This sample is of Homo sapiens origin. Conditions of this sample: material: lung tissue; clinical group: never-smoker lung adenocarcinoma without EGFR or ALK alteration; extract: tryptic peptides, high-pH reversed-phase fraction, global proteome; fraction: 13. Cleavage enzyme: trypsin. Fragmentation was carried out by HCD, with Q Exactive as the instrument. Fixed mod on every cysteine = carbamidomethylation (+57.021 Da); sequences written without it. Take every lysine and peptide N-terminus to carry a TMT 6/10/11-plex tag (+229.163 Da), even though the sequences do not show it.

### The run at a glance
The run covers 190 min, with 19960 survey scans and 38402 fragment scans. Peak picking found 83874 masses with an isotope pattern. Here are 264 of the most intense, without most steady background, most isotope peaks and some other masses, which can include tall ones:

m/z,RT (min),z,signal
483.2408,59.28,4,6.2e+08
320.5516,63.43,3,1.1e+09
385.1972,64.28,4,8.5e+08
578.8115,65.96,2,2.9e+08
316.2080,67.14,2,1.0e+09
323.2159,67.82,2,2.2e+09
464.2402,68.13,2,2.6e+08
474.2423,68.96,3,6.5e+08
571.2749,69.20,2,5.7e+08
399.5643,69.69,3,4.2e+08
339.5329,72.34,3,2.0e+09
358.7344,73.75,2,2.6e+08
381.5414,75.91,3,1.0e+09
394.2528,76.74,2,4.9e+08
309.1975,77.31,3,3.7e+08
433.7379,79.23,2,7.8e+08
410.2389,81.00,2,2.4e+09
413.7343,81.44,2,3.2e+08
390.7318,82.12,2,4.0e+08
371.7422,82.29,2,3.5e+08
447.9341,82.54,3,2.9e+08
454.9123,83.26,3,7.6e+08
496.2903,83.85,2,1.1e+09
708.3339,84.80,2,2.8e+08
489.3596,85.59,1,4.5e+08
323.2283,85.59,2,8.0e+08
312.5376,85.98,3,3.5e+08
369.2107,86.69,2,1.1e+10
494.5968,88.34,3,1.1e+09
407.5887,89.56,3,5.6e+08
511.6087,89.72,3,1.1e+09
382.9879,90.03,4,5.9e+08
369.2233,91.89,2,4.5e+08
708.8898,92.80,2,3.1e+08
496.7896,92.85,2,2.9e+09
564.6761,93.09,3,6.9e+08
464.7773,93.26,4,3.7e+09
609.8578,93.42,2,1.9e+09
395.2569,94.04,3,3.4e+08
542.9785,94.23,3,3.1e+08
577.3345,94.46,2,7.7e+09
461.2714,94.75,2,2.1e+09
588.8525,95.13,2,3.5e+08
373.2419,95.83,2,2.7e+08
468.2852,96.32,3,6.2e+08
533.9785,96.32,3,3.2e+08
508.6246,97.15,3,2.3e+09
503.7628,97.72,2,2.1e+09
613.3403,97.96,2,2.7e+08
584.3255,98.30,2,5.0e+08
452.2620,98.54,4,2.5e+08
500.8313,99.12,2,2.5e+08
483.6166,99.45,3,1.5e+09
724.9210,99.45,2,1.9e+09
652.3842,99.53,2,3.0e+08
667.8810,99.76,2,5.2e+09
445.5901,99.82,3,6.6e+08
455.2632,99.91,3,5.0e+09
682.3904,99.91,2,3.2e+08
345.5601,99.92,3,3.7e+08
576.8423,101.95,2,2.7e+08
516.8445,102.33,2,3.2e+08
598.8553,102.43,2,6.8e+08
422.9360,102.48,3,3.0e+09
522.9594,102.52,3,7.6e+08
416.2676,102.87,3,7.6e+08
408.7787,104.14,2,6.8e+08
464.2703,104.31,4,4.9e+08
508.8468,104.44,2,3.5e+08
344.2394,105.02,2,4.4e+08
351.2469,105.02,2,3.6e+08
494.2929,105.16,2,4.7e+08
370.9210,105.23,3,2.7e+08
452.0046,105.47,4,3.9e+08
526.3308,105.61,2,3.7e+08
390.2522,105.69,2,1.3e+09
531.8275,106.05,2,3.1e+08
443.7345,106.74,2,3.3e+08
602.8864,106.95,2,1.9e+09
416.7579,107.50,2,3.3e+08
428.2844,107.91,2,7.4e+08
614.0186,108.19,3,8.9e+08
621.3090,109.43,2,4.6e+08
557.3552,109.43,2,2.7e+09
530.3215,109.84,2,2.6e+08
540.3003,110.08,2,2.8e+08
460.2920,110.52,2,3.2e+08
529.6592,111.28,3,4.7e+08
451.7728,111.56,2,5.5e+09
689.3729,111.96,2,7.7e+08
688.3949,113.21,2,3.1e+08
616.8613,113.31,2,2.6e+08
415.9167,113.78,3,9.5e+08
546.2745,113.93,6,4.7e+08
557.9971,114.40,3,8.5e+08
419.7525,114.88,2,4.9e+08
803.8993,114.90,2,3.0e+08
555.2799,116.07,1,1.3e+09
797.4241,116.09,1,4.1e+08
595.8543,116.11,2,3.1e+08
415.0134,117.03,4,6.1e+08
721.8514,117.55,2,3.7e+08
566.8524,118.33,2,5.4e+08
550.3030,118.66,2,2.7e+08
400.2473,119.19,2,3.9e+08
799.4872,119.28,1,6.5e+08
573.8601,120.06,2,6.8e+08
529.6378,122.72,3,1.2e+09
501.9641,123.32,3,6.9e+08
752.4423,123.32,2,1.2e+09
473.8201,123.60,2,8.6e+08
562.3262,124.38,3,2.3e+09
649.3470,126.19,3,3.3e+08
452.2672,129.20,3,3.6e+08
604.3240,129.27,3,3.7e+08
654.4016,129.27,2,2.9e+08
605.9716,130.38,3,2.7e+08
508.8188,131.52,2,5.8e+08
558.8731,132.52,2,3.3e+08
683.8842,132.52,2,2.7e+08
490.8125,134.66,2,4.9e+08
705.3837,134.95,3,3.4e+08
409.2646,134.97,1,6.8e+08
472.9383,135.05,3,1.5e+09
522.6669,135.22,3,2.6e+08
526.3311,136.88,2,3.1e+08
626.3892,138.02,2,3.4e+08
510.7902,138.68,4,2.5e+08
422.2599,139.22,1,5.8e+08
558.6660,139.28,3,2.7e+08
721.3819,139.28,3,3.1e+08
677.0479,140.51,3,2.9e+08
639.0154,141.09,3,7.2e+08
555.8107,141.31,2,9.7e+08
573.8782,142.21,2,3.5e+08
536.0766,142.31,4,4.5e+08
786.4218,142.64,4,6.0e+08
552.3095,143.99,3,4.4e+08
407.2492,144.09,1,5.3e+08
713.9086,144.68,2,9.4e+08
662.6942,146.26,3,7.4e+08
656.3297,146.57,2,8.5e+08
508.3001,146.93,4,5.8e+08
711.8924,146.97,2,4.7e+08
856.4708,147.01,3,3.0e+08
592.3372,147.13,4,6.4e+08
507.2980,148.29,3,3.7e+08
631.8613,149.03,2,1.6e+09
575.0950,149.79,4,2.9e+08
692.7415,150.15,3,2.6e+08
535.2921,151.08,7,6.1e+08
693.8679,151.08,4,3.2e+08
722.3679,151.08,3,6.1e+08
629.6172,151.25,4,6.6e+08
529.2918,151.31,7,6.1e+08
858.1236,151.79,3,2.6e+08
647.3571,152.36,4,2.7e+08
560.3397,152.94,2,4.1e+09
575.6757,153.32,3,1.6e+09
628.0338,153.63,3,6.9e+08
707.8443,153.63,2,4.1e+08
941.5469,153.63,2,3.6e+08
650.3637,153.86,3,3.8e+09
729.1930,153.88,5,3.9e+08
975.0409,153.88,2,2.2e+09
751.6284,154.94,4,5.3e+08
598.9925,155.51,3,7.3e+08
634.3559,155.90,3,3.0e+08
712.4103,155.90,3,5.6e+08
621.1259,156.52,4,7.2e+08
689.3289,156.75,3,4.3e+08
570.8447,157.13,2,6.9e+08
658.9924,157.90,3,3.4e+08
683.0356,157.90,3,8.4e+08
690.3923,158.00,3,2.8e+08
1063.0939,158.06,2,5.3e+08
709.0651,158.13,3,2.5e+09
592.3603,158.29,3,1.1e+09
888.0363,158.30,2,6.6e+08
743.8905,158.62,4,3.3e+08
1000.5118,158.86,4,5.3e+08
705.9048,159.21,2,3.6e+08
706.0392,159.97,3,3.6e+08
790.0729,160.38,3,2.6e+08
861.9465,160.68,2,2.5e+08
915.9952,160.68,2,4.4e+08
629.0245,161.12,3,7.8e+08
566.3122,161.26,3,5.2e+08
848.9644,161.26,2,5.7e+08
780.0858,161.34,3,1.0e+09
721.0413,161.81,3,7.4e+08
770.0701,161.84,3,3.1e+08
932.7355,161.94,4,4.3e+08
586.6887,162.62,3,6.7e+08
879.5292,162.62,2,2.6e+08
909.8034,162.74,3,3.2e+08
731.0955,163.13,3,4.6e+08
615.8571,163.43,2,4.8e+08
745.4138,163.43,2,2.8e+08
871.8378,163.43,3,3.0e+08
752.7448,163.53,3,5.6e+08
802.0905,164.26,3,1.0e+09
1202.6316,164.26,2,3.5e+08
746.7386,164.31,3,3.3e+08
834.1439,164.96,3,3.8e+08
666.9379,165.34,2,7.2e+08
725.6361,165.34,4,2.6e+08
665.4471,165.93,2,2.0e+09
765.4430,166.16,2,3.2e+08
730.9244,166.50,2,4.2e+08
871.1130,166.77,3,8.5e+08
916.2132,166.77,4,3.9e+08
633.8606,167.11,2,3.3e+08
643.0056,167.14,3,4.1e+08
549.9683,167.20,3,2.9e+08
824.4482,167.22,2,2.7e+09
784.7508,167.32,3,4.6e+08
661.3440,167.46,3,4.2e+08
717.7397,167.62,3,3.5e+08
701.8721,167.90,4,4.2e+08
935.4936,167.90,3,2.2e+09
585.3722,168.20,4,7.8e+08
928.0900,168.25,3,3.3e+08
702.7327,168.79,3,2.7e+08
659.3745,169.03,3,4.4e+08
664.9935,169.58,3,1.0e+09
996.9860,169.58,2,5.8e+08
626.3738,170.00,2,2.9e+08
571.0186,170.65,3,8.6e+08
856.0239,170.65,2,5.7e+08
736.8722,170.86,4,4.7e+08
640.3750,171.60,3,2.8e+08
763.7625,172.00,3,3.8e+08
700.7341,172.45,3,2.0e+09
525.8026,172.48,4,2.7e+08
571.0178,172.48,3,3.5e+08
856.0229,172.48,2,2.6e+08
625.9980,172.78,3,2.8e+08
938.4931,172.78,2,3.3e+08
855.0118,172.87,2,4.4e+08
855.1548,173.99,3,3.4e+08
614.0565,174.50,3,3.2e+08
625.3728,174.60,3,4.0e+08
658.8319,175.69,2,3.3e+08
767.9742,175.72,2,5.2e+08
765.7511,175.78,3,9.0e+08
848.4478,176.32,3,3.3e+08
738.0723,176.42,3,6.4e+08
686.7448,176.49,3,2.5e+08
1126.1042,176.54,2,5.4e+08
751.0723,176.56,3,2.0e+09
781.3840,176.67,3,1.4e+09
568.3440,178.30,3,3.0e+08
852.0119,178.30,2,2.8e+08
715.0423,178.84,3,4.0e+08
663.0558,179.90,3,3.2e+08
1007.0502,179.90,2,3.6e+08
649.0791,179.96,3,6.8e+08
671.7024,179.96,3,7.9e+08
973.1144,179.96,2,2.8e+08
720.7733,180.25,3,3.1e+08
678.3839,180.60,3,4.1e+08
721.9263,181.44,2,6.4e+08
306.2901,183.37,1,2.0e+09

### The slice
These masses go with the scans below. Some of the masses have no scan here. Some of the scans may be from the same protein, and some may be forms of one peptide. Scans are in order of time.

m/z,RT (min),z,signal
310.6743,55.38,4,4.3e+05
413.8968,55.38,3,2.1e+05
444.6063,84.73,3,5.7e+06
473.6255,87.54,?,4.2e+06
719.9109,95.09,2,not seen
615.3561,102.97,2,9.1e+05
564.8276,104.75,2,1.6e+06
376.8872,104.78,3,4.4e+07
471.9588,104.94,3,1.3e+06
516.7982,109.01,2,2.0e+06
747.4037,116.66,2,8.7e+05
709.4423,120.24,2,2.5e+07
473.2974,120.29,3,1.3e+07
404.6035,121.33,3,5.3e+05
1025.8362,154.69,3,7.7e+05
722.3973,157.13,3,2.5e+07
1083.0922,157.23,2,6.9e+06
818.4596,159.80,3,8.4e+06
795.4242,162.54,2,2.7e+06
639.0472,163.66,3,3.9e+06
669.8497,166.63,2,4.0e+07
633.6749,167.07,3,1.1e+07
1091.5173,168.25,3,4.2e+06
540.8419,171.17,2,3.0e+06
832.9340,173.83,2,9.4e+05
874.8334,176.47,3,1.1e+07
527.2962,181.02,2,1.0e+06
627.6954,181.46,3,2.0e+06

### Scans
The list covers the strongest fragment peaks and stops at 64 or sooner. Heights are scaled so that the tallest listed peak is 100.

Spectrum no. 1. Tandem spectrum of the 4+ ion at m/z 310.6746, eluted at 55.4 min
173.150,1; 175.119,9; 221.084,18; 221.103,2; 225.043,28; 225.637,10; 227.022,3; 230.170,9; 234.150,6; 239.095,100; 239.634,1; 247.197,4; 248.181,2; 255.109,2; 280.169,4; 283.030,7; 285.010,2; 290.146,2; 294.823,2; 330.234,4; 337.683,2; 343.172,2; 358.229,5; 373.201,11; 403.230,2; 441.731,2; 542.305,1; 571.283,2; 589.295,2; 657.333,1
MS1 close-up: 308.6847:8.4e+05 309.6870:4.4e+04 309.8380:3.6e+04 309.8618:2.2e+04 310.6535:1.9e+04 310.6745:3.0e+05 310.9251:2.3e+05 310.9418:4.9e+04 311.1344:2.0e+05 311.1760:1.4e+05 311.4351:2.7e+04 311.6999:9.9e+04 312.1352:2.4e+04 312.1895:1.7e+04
Fragment matches: y1 (175.119), intact tag (230.170), b2-NH3(2+) (239.634), y4(2+) (280.169), y2 (290.146), y7(3+) (294.823), a1 (330.234), y5(2+) (337.683), b1 (358.229), y6(2+) (373.201), y3 (403.230), y7(2+) (441.731), y4-NH3 (542.305), y5-NH3 (657.333)
Candidates, best first: {"QHADRLDR": "firm"}
From: PHD finger protein 14 (PHF14, O94880)

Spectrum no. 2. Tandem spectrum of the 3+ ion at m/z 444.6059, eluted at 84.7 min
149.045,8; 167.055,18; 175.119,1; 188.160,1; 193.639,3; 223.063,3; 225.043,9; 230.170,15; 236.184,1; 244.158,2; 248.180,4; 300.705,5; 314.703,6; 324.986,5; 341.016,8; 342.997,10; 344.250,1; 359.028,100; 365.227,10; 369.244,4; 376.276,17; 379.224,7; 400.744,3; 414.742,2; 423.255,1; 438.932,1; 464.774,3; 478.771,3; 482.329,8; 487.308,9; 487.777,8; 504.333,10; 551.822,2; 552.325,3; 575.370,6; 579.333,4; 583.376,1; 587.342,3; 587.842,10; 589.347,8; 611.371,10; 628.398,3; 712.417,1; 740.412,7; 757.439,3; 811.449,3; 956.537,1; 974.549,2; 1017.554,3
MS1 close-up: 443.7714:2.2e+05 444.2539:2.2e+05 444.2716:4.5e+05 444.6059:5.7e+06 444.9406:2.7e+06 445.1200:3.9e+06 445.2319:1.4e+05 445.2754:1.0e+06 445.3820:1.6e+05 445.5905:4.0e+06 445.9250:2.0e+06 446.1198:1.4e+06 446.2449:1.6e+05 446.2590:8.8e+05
Fragment matches: b1(2+) (193.639), intact tag (230.170), y2-NH3(2+) (244.158), b3(2+) (314.703), y1 (376.276), b4(2+) (379.224), b5(2+) (414.742), precursor-NH3(3+) (438.932), b6(2+) (478.771), b2-NH3 (482.329), y2-NH3 (487.308), y2 (504.333), y3 (575.370), b3-NH3 (611.371), b3 (628.398), b4-NH3 (740.412), b4 (757.439), b5-NH3 (811.449), b6 (956.537)
Candidates, best first: {"RLEEAQK": "firm"}
From: 1-phosphatidylinositol 4,5-bisphosphate phosphodiesterase beta-3 (PLCB3, Q01970) (or a close relative)

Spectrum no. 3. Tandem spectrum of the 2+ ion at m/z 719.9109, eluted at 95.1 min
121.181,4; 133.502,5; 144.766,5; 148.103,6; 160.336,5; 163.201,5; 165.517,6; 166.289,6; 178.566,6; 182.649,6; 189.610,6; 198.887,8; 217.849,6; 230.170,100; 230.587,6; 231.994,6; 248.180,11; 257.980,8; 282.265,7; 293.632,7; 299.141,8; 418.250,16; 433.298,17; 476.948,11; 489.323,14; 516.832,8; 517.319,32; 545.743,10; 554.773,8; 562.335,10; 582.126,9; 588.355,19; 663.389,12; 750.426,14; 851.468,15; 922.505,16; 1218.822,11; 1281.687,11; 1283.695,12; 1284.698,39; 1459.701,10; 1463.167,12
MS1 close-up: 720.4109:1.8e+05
Fragment matches: intact tag (230.170), b2 (418.250), y2 (433.298), a3 (489.323), b3 (517.319), y3 (562.335), b4 (588.355), y4 (663.389), y5 (750.426), y6 (851.468), y7 (922.505)
Candidates, best first: {"TSVATSTEGK": "firm"}
From: Biorientation of chromosomes in cell division protein 1-like 1 (BOD1L1, Q8NFC6)

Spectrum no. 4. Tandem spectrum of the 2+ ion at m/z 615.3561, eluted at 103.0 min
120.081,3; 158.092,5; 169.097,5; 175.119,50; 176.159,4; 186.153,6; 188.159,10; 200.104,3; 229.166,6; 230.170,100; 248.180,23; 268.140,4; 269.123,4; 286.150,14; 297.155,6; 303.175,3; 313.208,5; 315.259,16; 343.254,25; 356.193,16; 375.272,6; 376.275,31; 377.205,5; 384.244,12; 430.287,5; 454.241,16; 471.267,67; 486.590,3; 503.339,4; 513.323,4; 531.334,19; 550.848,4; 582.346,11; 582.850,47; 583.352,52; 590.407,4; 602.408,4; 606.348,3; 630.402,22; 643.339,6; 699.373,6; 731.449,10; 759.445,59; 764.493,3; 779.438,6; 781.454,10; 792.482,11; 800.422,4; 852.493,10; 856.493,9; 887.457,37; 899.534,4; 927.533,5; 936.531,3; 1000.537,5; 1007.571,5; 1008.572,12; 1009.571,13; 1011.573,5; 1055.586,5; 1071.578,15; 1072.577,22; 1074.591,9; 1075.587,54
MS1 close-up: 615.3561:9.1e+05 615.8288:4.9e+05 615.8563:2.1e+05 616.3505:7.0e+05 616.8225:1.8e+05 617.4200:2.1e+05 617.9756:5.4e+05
Fragment matches: y1-NH3 (158.092), y1 (175.119), intact tag (230.170), y2-NH3 (286.150), int(PAQ) (297.155), y2 (303.175), a1 (315.259), b1 (343.254), b2 (430.287), y4-NH3 (454.241), y4 (471.267), a3 (503.339), b3-H2O (513.323), b3 (531.334), a4 (602.408), precursor-H2O(2+) (606.348), b4 (630.402), y6 (699.373), a5 (731.449), b5 (759.445), y7 (800.422), b6 (856.493), y8 (887.457), a7 (899.534), b7 (927.533), b8 (1055.586)
Candidates, best first: {"ISTVEPAQR": "firm"}
From: Phosphoglucomutase-1 (PGM1, P36871)

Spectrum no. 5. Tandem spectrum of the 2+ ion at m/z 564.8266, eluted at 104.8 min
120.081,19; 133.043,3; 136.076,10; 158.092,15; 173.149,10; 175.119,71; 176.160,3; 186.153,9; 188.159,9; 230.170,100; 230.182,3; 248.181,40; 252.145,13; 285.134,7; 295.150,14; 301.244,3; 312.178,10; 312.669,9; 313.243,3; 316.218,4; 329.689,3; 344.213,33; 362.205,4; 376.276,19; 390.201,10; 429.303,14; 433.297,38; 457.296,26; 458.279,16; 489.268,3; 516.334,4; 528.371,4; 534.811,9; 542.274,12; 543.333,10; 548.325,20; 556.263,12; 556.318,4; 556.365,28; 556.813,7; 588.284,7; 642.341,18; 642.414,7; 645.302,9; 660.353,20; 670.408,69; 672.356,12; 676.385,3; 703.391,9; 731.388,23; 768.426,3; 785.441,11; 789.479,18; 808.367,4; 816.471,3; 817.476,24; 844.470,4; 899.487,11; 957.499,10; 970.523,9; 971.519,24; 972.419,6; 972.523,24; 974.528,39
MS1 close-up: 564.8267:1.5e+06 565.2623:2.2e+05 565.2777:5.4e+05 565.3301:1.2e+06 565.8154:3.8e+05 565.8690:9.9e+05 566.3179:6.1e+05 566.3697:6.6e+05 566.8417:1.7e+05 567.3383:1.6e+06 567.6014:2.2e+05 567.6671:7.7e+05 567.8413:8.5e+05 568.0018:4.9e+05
Fragment matches: imm(F) (120.081), y1-NH3 (158.092), y1 (175.119), intact tag (230.170), y2-NH3 (295.150), y2 (312.178), a1 (316.218), b1 (344.213), a2 (429.303), b2 (457.296), a3 (528.371), y4-NH3 (556.263), precursor-NH3(2+) (556.318), b3 (556.365), a4 (642.414), b4 (670.408), y5 (672.356), y6 (785.441), a5 (789.479), b5 (817.476)
Candidates, best first: {"NLVNFHR": "firm"}
From: Phospholipase A2, membrane associated (PLA2G2A, P14555)

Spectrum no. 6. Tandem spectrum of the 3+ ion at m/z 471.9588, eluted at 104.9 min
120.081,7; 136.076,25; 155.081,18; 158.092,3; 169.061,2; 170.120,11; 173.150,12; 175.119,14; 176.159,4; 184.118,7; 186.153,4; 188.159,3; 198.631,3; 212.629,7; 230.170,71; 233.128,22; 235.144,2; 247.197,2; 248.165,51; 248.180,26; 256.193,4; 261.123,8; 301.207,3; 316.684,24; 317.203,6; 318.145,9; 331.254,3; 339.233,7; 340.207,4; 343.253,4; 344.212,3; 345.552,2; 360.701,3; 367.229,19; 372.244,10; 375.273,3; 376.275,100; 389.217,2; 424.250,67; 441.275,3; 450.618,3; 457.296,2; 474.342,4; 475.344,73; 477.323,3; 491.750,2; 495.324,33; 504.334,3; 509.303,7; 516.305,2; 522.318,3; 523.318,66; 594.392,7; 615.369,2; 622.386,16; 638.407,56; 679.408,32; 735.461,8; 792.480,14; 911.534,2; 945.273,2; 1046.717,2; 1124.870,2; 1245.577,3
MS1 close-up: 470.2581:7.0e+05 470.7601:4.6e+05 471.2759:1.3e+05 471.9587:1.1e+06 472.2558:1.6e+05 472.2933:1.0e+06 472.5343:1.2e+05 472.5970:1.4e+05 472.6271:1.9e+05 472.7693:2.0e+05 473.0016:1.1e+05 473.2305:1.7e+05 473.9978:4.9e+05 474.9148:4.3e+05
Fragment matches: imm(Y) (136.076), int(GP) (155.081), b1(2+) (184.118), b2(2+) (212.629), intact tag (230.170), int(PY-CO) (233.128), int(PY) (261.123), int(GPY) (318.145), a1 (339.233), b5(2+) (340.207), b1 (367.229), y1 (376.275), b2 (424.250), y2 (475.344), a3 (495.324), b3 (523.318), a4 (594.392), b4 (622.386), y3 (638.407), b5 (679.408), y4 (735.461), y5 (792.480)
Candidates, best first: {"HGVVGPYVK": "firm"}
From: Phosphoglucomutase-1 (PGM1, P36871)

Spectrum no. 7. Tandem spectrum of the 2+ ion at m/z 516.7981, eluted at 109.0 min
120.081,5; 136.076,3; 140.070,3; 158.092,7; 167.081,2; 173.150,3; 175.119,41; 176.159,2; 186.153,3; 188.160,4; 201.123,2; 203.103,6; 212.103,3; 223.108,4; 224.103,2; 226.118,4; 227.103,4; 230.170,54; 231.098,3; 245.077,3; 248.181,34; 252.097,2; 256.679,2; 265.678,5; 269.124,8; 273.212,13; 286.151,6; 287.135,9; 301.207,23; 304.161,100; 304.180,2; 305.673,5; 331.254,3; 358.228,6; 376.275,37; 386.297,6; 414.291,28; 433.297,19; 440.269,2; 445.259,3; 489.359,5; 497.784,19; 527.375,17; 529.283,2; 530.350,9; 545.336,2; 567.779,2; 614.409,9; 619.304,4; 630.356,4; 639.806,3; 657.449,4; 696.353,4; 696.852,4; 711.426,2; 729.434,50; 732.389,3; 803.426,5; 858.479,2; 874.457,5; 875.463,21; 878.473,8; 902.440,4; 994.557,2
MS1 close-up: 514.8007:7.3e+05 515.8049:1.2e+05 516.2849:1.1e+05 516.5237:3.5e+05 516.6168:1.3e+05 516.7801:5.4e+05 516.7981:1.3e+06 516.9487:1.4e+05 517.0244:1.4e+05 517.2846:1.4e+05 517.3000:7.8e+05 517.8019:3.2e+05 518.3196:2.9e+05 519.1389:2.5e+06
Fragment matches: y1-NH3 (158.092), y1 (175.119), int(LS) (201.123), intact tag (230.170), int(DE) (245.077), a1 (273.212), y2-H2O (286.151), y2-NH3 (287.135), b1 (301.207), y2 (304.161), a2 (386.297), b2 (414.291), b3 (527.375), b4 (614.409), y5 (619.304), b5-H2O (711.426), b5 (729.434), y6 (732.389), b6 (858.479)
Candidates, best first: {"ALLSDER": "firm"}
From: LLGL scribble cell polarity complex component 2 (LLGL2, Q6P1M3)

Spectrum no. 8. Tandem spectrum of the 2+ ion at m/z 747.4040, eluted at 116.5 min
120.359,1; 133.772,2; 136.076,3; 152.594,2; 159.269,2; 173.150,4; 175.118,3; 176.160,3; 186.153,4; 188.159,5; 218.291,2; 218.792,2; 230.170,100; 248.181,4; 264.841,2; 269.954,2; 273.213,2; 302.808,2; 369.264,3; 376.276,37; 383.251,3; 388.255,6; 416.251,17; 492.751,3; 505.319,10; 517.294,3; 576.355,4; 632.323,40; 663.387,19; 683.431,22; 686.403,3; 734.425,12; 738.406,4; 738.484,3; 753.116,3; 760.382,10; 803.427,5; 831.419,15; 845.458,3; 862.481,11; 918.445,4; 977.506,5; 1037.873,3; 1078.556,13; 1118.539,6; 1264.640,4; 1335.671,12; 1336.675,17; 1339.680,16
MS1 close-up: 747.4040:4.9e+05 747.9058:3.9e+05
Fragment matches: intact tag (230.170), y1 (376.276), a1 (388.255), b1 (416.251), y2 (505.319), b2 (517.294), y3 (576.355), b3 (632.323), y4 (663.387), y5 (734.425), b4 (760.382), a5 (803.427), b5 (831.419), y6-NH3 (845.458), y6 (862.481), b6 (918.445), y7 (977.506), y8 (1078.556), b8 (1118.539)
Candidates, best first: {"WTDQASAEK": "firm"}
From: Biorientation of chromosomes in cell division protein 1-like 1 (BOD1L1, Q8NFC6)

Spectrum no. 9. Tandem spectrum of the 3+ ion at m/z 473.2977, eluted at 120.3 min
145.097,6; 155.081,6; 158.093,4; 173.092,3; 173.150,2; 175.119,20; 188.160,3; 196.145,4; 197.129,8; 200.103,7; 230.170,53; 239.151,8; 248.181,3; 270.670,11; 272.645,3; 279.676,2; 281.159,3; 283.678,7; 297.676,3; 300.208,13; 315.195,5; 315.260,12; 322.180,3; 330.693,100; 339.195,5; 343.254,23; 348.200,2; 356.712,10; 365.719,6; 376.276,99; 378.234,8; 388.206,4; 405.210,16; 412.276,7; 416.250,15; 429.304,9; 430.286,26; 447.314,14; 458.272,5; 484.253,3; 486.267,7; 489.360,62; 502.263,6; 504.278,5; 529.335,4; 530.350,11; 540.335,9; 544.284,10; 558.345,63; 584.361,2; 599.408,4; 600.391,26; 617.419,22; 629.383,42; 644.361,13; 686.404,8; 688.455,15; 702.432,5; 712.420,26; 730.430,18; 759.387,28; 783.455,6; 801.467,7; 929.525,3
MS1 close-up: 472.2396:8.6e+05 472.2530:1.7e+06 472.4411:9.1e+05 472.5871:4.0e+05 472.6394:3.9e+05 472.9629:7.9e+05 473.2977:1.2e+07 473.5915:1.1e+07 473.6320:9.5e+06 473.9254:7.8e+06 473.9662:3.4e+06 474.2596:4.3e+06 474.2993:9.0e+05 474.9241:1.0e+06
Fragment matches: int(AT-CO) (145.097), int(AT-H2O) (155.081), int(AT) (173.092), int(QA) (200.103), intact tag (230.170), a1 (315.260), b1 (343.254), y1 (376.276), b2-H2O (412.276), b2 (430.286), y2 (489.360), a3 (530.350), b3-H2O (540.335), b3 (558.345), y3-H2O (599.408), y3-NH3 (600.391), y3 (617.419), b4 (629.383), y4 (688.455), a5 (702.432), b5-H2O (712.420), b5 (730.430), b6-H2O (783.455), b6 (801.467), b7 (929.525)
Candidates, best first: {"ISQATAQIK": "firm"}
From: Syntaxin-12 (STX12, Q86Y82)

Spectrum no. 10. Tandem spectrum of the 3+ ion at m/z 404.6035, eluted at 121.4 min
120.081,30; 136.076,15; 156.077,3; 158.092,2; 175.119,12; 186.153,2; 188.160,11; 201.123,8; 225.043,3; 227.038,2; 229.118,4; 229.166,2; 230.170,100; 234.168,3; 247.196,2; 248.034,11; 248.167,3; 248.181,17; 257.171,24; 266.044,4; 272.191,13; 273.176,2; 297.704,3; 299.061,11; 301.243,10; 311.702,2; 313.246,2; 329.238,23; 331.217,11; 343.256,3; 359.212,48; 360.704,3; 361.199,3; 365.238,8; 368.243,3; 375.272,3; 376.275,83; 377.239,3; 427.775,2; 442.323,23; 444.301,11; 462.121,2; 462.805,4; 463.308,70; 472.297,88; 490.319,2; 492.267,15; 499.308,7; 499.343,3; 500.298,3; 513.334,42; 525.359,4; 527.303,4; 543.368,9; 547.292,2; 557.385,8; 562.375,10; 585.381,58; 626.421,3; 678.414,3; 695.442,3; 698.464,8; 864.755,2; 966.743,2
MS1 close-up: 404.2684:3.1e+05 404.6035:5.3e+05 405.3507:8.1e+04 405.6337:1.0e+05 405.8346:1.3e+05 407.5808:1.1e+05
Fragment matches: -
Candidates, best first: unidentified

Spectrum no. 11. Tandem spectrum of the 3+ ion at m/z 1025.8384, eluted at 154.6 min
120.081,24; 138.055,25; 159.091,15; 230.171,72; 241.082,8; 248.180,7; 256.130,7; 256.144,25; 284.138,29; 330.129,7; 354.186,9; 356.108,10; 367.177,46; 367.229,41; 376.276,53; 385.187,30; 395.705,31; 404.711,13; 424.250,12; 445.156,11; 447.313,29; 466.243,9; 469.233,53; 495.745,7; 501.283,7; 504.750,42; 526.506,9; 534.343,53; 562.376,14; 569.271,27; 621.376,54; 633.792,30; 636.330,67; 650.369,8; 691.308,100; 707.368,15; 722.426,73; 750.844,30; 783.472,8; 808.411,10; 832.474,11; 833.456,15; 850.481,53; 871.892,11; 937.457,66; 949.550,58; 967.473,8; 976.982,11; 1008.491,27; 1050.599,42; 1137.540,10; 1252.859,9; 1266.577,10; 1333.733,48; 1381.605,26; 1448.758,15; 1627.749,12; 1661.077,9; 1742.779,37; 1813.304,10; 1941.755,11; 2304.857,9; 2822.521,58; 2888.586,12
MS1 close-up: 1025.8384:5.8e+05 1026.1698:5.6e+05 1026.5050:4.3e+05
Fragment matches: imm(F) (120.081), imm(W) (159.091), intact tag (230.171), int(PW-CO) (256.144), int(PW) (284.138), int(EAE) (330.129), b5(2+) (354.186), int(PWT-H2O) (367.177), b1 (367.229), y1 (376.276), int(PWT) (385.187), b6-H2O(2+) (395.705), b6(2+) (404.711), b2 (424.250), int(AEED) (445.156), y2 (447.313), b7(2+) (469.233), b8-H2O(2+) (495.745), b8(2+) (504.750), y3 (534.343), b9(2+) (569.271), y4 (621.376), b10(2+) (633.792), b4 (636.330), b11(2+) (691.308), b5 (707.368), y5 (722.426), b6 (808.411), y6-H2O (832.474), y6-NH3 (833.456), y6 (850.481), b14(2+) (871.892), b7 (937.457), y7 (949.550), b8 (1008.491), y8 (1050.599), b9 (1137.540), b10 (1266.577), y10 (1333.733), b11 (1381.605), y11 (1448.758), b13 (1627.749), b14 (1742.779)
Candidates, best first: {"HGPDATEAEEDFVDPWTVQTSSAK": "firm"}
From: Tryptophan--tRNA ligase, cytoplasmic (WARS1, P23381)

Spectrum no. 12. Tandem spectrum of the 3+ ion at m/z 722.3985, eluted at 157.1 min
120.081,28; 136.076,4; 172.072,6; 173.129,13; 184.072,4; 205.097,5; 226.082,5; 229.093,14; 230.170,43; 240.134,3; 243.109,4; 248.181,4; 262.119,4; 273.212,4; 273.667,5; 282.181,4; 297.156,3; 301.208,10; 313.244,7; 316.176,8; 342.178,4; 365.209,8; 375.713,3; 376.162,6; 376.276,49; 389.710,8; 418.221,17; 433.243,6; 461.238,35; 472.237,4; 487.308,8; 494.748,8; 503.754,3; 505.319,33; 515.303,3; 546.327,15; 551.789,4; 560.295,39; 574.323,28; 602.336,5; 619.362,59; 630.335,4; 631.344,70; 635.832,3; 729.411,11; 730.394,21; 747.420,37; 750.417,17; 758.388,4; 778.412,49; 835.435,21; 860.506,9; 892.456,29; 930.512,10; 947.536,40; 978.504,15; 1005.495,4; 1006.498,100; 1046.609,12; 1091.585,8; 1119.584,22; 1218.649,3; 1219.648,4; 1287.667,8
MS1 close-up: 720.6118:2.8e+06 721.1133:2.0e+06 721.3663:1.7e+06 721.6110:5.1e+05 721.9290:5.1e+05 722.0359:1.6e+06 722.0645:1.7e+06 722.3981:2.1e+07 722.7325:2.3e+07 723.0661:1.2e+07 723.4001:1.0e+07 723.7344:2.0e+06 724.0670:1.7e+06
Fragment matches: imm(F) (120.081), int(GN) (172.072), int(GF) (205.097), int(GGN) (229.093), intact tag (230.170), int(QN) (243.109), int(GFG) (262.119), a1 (273.212), b1 (301.208), int(GGNL) (342.178), y4-H2O(2+) (365.209), int(FGGN) (376.162), y1 (376.276), a2 (433.243), b2 (461.238), y2-H2O (487.308), y2 (505.319), a3 (546.327), b3 (574.323), y3-NH3 (602.336), y3 (619.362), b4 (631.344), y4-H2O (729.411), y4-NH3 (730.394), y4 (747.420), a5 (750.417), b5 (778.412), b6 (835.435), y5 (860.506), b7 (892.456), y6-NH3 (930.512), y6 (947.536), a8 (978.504), b8 (1006.498), y7 (1046.609), a9 (1091.585), b9 (1119.584), b10 (1218.649), b10 iso1 (1219.648), b11-H2O (1287.667)
Candidates, best first: {"ACIGFGGNLVSIQNEK": "firm"}
From: Macrophage mannose receptor 1 (MRC1, P22897)

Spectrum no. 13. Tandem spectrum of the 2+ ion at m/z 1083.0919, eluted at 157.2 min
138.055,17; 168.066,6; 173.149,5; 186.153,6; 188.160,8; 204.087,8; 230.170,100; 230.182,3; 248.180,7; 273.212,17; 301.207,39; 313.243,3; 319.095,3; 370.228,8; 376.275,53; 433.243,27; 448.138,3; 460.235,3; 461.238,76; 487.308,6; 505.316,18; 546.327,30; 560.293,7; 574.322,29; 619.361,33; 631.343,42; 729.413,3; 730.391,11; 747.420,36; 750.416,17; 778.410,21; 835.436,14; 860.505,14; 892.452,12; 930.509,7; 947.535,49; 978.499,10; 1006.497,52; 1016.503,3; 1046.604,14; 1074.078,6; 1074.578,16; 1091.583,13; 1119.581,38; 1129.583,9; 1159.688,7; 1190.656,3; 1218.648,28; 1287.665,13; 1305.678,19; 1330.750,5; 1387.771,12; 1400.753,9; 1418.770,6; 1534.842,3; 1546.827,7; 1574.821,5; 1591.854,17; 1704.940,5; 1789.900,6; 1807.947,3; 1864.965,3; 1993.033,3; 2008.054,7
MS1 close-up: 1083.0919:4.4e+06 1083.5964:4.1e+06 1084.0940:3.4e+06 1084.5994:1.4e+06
The same neutral mass as scan 12, in a different charge state and at about the same time. Shared peaks include scan 12's b10, y1, y2, y3, y4, y5, y6 and y7.
Fragment matches: intact tag (230.170), a1 (273.212), b1 (301.207), y1 (376.275), a2 (433.243), b2 (461.238), y2-H2O (487.308), y2 (505.316), a3 (546.327), b3 (574.322), y3 (619.361), b4 (631.343), y4-H2O (729.413), y4-NH3 (730.391), y4 (747.420), a5 (750.416), b5 (778.410), b6 (835.436), y5 (860.505), b7 (892.452), y6-NH3 (930.509), y6 (947.535), a8 (978.499), b8 (1006.497), y7 (1046.604), precursor-H2O(2+) (1074.078), precursor-NH3(2+) (1074.578), a9 (1091.583), b9 (1119.581), y8 (1159.688), a10 (1190.656), b10 (1218.648), b11-H2O (1287.665), b11 (1305.678), y10 (1330.750), y11 (1387.771), b12-H2O (1400.753), b12 (1418.770), y12 (1534.842), b13 (1546.827), y13 (1591.854), y14 (1704.940), b15 (1789.900), y15 (1864.965)
Candidates, best first: {"ACIGFGGNLVSIQNEK": "firm"}
From: Macrophage mannose receptor 1 (MRC1, P22897)

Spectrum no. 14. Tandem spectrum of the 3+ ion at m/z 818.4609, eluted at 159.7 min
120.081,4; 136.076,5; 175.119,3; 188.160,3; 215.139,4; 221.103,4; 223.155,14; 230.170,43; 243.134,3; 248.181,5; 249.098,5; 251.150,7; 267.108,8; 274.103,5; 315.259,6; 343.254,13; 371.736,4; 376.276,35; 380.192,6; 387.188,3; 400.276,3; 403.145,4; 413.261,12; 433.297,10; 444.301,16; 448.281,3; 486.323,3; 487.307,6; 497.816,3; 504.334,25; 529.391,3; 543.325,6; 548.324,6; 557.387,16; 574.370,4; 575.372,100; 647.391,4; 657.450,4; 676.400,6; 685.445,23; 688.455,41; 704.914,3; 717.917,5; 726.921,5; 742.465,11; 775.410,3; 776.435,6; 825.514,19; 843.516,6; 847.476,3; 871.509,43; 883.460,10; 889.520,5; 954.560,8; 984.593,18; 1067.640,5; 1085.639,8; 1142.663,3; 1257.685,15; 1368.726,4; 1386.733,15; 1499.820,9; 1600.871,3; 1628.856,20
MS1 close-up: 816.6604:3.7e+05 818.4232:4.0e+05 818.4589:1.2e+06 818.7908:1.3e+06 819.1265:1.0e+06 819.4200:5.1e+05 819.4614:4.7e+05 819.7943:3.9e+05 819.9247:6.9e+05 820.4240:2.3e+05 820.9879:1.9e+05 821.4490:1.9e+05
Fragment matches: int(TL) (215.139), int(HI-CO) (223.155), intact tag (230.170), int(EL) (243.134), int(EH-H2O) (249.098), int(HI) (251.150), int(EH) (267.108), int(TGD) (274.103), a1 (315.259), b1 (343.254), y1 (376.276), int(LEH) (380.192), int(LTGD) (387.188), int(TGDE) (403.145), y5(2+) (413.261), b2 (444.301), y2-H2O (486.323), y2-NH3 (487.307), y2 (504.334), a3 (529.391), b3 (557.387), y3 (575.372), a4 (657.450), b4 (685.445), y4 (688.455), b5 (742.465), y5 (825.514), a6 (843.516), b6 (871.509), b14(2+) (883.460), y6 (954.560), b7 (984.593), y7 (1067.640), b8 (1085.639), b9 (1142.663), b10 (1257.685), y10 (1368.726), b11 (1386.733), b12 (1499.820), a13 (1600.871), b13 (1628.856)
Candidates, best first: {"LTLQGELTGDELEHIAQK": "firm"}
From: Tuftelin (TUFT1, Q9NNX1)

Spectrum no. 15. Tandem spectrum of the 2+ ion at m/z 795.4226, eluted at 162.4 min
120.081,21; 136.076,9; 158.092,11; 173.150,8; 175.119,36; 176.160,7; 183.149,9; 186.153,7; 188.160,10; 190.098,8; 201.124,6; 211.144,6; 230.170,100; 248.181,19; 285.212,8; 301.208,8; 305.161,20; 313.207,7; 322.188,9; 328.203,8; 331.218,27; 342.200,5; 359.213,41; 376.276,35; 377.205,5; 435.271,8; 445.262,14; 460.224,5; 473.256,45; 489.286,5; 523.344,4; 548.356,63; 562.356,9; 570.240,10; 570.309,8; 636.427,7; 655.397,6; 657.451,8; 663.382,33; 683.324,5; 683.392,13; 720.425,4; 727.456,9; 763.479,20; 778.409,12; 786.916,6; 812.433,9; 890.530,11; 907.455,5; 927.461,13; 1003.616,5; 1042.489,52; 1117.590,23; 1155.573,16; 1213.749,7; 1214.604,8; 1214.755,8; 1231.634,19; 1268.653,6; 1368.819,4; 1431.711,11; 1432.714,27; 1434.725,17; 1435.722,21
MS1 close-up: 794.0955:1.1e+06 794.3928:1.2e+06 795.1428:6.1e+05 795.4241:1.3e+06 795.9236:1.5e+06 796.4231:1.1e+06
Fragment matches: imm(F) (120.081), y1-NH3 (158.092), y1 (175.119), int(PI-CO) (183.149), int(PI) (211.144), intact tag (230.170), y2-NH3 (305.161), y2 (322.188), a1 (331.218), int(DLI) (342.200), b1 (359.213), y3 (435.271), a2 (445.262), b2 (473.256), y4 (548.356), int(PIEDD) (570.240), b3 (570.309), a4 (655.397), y5 (663.382), int(PIEDDL) (683.324), b4 (683.392), y6 (778.409), precursor-NH3(2+) (786.916), b5 (812.433), y7 (907.455), b6 (927.461), b7 (1042.489), y9 (1117.590), b8 (1155.573), y10-NH3 (1214.604), y10 (1231.634), b9 (1268.653)
Candidates, best first: {"ENPIEDDLIFR": "firm"}
From: Tripartite motif-containing protein 2 (TRIM2, Q9C040)

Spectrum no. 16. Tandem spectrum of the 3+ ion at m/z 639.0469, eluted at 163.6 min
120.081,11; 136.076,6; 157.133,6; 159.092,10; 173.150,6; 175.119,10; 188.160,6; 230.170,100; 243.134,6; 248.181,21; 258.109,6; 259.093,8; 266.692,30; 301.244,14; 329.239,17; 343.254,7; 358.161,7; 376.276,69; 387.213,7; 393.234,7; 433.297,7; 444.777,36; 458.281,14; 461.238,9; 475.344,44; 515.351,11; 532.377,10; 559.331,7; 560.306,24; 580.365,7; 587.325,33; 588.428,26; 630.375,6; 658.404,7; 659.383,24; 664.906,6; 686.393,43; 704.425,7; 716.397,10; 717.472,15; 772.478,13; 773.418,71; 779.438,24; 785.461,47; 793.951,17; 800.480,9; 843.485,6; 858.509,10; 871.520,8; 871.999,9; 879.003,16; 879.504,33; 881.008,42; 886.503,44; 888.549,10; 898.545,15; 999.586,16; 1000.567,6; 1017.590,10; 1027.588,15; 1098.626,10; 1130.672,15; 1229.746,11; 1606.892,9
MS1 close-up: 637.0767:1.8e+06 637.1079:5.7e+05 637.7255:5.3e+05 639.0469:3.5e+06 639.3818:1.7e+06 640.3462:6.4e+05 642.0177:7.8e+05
Fragment matches: intact tag (230.170), int(LE) (243.134), int(EE) (259.093), y2(2+) (266.692), a1 (301.244), b1 (329.239), int(EEV) (358.161), y1 (376.276), y6(2+) (444.777), b2 (458.281), y2-NH3 (515.351), y2 (532.377), a3 (559.331), b3 (587.325), y3-NH3 (630.375), y10(2+) (664.906), b4 (686.393), y4 (704.425), b5 (785.461), y12(2+) (793.951), y5-NH3 (800.480), y6-NH3 (871.520), y6 (888.549), b6 (898.545), y7-H2O (999.586), y7-NH3 (1000.567), y7 (1017.590), b7 (1027.588), b8 (1098.626), y8 (1130.672), y9 (1229.746)
Candidates, best first: {"VEEVVLEAIGDRK": "firm"}
From: Paralemmin-3 (PALM3, A6NDB9)

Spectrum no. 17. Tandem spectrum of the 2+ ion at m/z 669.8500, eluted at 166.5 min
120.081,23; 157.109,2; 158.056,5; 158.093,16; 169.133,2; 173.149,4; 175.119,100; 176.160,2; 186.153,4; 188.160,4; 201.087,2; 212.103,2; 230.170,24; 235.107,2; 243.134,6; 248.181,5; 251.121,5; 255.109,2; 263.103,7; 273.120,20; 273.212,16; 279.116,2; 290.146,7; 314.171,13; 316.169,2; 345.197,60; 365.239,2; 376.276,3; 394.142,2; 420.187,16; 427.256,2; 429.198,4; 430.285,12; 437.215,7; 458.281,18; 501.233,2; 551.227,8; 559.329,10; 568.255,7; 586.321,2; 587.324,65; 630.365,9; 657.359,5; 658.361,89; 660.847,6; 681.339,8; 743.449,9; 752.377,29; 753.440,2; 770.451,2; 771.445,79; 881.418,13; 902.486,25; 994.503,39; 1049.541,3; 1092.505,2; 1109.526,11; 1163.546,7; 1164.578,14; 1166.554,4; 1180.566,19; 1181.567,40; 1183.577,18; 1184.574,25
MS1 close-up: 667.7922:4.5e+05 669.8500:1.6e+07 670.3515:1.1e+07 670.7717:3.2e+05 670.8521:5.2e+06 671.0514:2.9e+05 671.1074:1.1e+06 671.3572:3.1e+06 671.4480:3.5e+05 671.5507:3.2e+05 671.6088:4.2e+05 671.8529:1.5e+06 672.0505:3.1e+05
Fragment matches: imm(F) (120.081), y1-H2O (157.109), y1-NH3 (158.093), y1 (175.119), int(EA) (201.087), intact tag (230.170), int(FD-CO) (235.107), int(LE) (243.134), int(MF-CO) (251.121), int(FD) (263.103), y2-NH3 (273.120), int(MF) (279.116), y2 (290.146), int(LEA) (314.171), int(ALM) (316.169), b1 (345.197), int(MFD) (394.142), y3-NH3 (420.187), int(LEAL) (427.256), a2 (430.285), y3 (437.215), b2 (458.281), y4-NH3 (551.227), a3 (559.329), y4 (568.255), b3 (587.324), a4 (630.365), b4 (658.361), precursor-H2O(2+) (660.847), y5 (681.339), a5 (743.449), y6 (752.377), b5-H2O (753.440), b5 (771.445), y7 (881.418), b6 (902.486), y8 (994.503), b8 (1164.578)
Candidates, best first: {"DLEALMFDR": "firm"}
From: Phosphoglucomutase-1 (PGM1, P36871)

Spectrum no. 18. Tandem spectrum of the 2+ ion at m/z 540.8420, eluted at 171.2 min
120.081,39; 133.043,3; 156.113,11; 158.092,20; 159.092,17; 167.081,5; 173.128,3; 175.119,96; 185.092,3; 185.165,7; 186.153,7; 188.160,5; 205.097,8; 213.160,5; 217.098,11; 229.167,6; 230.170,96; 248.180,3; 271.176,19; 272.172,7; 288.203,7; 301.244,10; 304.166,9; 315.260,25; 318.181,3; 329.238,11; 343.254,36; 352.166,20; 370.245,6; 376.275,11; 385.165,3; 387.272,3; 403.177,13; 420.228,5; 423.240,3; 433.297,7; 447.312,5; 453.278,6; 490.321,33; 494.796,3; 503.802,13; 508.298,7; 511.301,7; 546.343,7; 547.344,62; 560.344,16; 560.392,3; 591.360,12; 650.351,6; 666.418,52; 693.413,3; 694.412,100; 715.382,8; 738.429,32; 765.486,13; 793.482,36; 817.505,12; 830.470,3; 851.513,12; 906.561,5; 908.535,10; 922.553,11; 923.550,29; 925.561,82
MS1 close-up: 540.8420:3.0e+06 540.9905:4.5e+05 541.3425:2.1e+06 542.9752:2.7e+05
Fragment matches: imm(F) (120.081), y1-NH3 (158.092), y1 (175.119), int(VL-CO) (185.165), int(FG) (205.097), int(VL) (213.160), intact tag (230.170), y2-NH3 (271.176), y2 (288.203), int(GFV) (304.166), a1 (315.260), b1 (343.254), int(FGF) (352.166), y3-NH3 (370.245), y3 (387.272), b2 (490.321), b3 (547.344), y5 (591.360), a4 (666.418), b4 (694.412), y6 (738.429), a5 (765.486), b5 (793.482), b6 (906.561)
Candidates, best first: {"LFGFVLR": "firm"}
From: DCC-interacting protein 13-alpha (APPL1, Q9UKG1)

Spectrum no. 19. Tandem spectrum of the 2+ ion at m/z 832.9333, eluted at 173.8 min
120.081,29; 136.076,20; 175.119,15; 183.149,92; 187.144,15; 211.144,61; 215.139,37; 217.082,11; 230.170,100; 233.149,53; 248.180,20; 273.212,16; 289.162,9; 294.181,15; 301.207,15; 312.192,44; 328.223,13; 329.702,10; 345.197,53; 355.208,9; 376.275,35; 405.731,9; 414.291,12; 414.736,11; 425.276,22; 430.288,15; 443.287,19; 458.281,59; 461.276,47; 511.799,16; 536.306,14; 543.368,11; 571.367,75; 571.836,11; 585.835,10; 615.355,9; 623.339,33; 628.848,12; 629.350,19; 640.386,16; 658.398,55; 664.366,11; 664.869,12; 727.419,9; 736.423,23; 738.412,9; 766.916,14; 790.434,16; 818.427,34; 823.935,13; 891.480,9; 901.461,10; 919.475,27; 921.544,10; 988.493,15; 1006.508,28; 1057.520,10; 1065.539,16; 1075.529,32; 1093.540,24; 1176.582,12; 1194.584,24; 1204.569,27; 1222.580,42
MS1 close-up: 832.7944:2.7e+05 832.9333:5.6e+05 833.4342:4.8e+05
Fragment matches: int(PL-CO) (183.149), int(PL) (211.144), y2-H2O (215.139), int(SE) (217.082), intact tag (230.170), y2 (233.149), int(PLT-H2O) (294.181), int(PLT) (312.192), y3-H2O (328.223), b1 (345.197), y4-H2O (425.276), a2 (430.288), y4 (443.287), b2 (458.281), a3 (543.368), b3 (571.367), b4-H2O (640.386), b4 (658.398), a5 (790.434), b5 (818.427), precursor-H2O(2+) (823.935), a6 (891.480), b6-H2O (901.461), b6 (919.475), b7-H2O (988.493), b7 (1006.508), a8 (1065.539), b8-H2O (1075.529), b8 (1093.540), a9 (1194.584), b9-H2O (1204.569), b9 (1222.580)
Candidates, best first: {"DLLSCTSSEPLTL": "firm"}
From: Transmembrane protein 54 (TMEM54, Q969K7)

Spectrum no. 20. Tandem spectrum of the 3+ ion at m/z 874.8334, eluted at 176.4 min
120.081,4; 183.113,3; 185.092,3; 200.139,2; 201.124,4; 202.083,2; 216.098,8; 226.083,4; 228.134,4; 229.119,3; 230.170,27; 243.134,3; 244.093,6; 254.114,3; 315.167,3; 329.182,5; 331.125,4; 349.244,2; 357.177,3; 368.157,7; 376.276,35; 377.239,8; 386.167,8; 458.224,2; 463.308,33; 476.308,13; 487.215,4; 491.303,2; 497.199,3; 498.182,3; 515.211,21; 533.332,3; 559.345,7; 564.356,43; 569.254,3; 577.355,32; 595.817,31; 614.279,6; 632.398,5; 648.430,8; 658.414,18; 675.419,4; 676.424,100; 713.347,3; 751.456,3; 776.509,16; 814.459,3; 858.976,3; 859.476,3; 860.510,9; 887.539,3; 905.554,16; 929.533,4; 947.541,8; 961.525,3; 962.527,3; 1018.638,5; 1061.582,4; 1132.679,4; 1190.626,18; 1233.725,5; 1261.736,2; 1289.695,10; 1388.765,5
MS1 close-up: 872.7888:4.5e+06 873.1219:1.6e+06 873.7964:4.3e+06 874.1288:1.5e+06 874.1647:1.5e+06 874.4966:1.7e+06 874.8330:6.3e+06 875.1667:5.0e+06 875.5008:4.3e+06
Fragment matches: imm(F) (120.081), int(VT-H2O) (183.113), int(PS) (185.092), int(NL-CO) (200.139), int(VT) (201.124), int(SN) (202.083), int(TN) (216.098), int(NE-H2O) (226.083), int(NL) (228.134), int(EV) (229.119), intact tag (230.170), int(LE) (243.134), int(NE) (244.093), int(VTN) (315.167), int(TNL) (329.182), int(SNE) (331.125), a1 (349.244), int(NLE) (357.177), y1 (376.276), b1 (377.239), int(PSSN) (386.167), int(TNLE) (458.224), y2 (463.308), b2 (476.308), int(PSSNE) (515.211), b3-H2O (559.345), y3 (564.356), b3 (577.355), int(PSSNEV) (614.279), a4 (648.430), b4-H2O (658.414), b4 (676.424), y5 (776.509), b6 (860.510), y6-H2O (887.539), y6 (905.554), b7-H2O (929.533), b7 (947.541), y7 (1018.638), b8 (1061.582), y8 (1132.679), b9 (1190.626), y9 (1233.725), b10 (1289.695), b11 (1388.765)
Candidates, best first: {"FVTVPSSNEVVTNLEVLTSK picked at isotope +1": "firm"}
From: Spatacsin (SPG11, Q96JI7)

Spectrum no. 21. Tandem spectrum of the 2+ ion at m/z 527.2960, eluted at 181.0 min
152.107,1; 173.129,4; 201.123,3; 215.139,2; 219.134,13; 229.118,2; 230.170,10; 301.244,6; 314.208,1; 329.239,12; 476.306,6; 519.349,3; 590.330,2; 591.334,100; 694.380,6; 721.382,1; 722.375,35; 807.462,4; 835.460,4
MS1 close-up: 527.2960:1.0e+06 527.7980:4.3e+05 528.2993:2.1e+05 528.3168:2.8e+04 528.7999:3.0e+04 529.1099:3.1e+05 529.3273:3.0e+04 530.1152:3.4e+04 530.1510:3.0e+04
Fragment matches: y2-H2O (201.123), int(LT) (215.139), y2 (219.134), intact tag (230.170), a1 (301.244), y3-H2O (314.208), b1 (329.239), b2 (476.306), b3 (591.334), a4 (694.380), b4 (722.375), a5 (807.462), b5 (835.460)
Candidates, best first: {"VFDMLTV": "firm"}
From: Serine/threonine-protein phosphatase 6 catalytic subunit (PPP6C, O00743)

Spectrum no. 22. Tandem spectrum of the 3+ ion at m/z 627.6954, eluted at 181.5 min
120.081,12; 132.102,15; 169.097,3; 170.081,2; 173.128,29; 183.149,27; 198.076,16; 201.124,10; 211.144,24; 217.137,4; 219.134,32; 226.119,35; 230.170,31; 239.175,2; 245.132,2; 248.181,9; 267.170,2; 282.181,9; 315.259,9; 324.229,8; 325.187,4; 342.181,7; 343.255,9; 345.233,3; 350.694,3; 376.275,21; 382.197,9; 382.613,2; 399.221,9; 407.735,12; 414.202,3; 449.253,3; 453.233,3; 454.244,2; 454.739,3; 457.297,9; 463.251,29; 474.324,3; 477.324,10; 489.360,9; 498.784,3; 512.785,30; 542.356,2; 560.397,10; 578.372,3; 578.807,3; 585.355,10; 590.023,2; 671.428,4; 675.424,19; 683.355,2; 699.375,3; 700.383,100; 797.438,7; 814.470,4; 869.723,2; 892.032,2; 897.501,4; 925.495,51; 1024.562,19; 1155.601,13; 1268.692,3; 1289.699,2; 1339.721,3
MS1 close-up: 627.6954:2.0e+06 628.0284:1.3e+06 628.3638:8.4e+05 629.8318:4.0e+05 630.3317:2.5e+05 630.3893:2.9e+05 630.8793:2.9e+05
Fragment matches: y1 (132.102), int(AP) (169.097), int(PL-CO) (183.149), y2-H2O (201.124), int(PL) (211.144), int(ML-CO) (217.137), y2 (219.134), int(PQ) (226.119), intact tag (230.170), int(ML) (245.132), int(LAP) (282.181), a1 (315.259), int(PLI) (324.229), int(PQV) (325.187), b1 (343.255), b2 (457.297), y5 (542.356), b3 (585.355), b4-NH3 (683.355), b4 (700.383), b5 (797.438), a6 (897.501), b6 (925.495), b7 (1024.562), b8 (1155.601), b9 (1268.692), b10 (1339.721)
Candidates, best first: {"INQDPQVMLAPLISI": "firm"}
From: Phosphoglucomutase-1 (PGM1, P36871)

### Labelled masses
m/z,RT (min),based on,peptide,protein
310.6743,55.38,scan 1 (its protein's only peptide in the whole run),QHADRLDR,PHF14 (rests on one peptide)
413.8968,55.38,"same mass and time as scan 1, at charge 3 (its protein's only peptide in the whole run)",QHADRLDR,PHF14 (rests on one peptide)
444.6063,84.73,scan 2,RLEEAQK,PLCB3 (or a close relative)
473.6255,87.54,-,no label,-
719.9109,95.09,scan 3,TSVATSTEGK,BOD1L1
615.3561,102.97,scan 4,ISTVEPAQR,PGM1
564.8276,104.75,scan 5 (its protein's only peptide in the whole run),NLVNFHR,PLA2G2A (rests on one peptide)
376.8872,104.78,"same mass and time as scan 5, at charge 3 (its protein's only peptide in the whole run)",NLVNFHR,PLA2G2A (rests on one peptide)
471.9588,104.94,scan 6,HGVVGPYVK,PGM1
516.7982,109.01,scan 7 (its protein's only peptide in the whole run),ALLSDER,LLGL2 (rests on one peptide)
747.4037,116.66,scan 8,WTDQASAEK,BOD1L1
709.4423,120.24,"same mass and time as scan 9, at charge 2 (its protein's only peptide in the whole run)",ISQATAQIK,STX12 (rests on one peptide)
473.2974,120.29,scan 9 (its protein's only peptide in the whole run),ISQATAQIK,STX12 (rests on one peptide)
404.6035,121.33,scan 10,no label,-
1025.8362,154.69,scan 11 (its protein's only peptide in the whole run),HGPDATEAEEDFVDPWTVQTSSAK,WARS1 (rests on one peptide)
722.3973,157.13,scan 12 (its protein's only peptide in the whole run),ACIGFGGNLVSIQNEK,MRC1 (rests on one peptide)
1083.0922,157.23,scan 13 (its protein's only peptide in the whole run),ACIGFGGNLVSIQNEK,MRC1 (rests on one peptide)
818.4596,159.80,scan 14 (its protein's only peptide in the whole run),LTLQGELTGDELEHIAQK,TUFT1 (rests on one peptide)
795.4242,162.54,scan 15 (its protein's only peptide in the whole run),ENPIEDDLIFR,TRIM2 (rests on one peptide)
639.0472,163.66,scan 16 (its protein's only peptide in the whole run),VEEVVLEAIGDRK,PALM3 (rests on one peptide)
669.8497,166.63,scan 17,DLEALMFDR,PGM1
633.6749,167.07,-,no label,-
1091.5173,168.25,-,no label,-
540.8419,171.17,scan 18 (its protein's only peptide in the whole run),LFGFVLR,APPL1 (rests on one peptide)
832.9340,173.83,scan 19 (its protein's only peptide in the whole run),DLLSCTSSEPLTL,TMEM54 (rests on one peptide)
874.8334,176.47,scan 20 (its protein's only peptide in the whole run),FVTVPSSNEVVTNLEVLTSK picked at isotope +1,SPG11 (rests on one peptide)
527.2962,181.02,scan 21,VFDMLTV,PPP6C
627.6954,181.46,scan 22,INQDPQVMLAPLISI,PGM1

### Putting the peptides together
- Scans 3 and 8: 2 peptides of Biorientation of chromosomes in cell division protein 1-like 1 (BOD1L1, Q8NFC6). These scans cover residues 1515-1524 and 2613-2621 of its 3051 residues.
- Scans 4, 6, 17 and 22: 4 peptides of Phosphoglucomutase-1 (PGM1, P36871). These scans cover residues 44-52, 226-234, 444-452 and 528-542 of its 562 residues.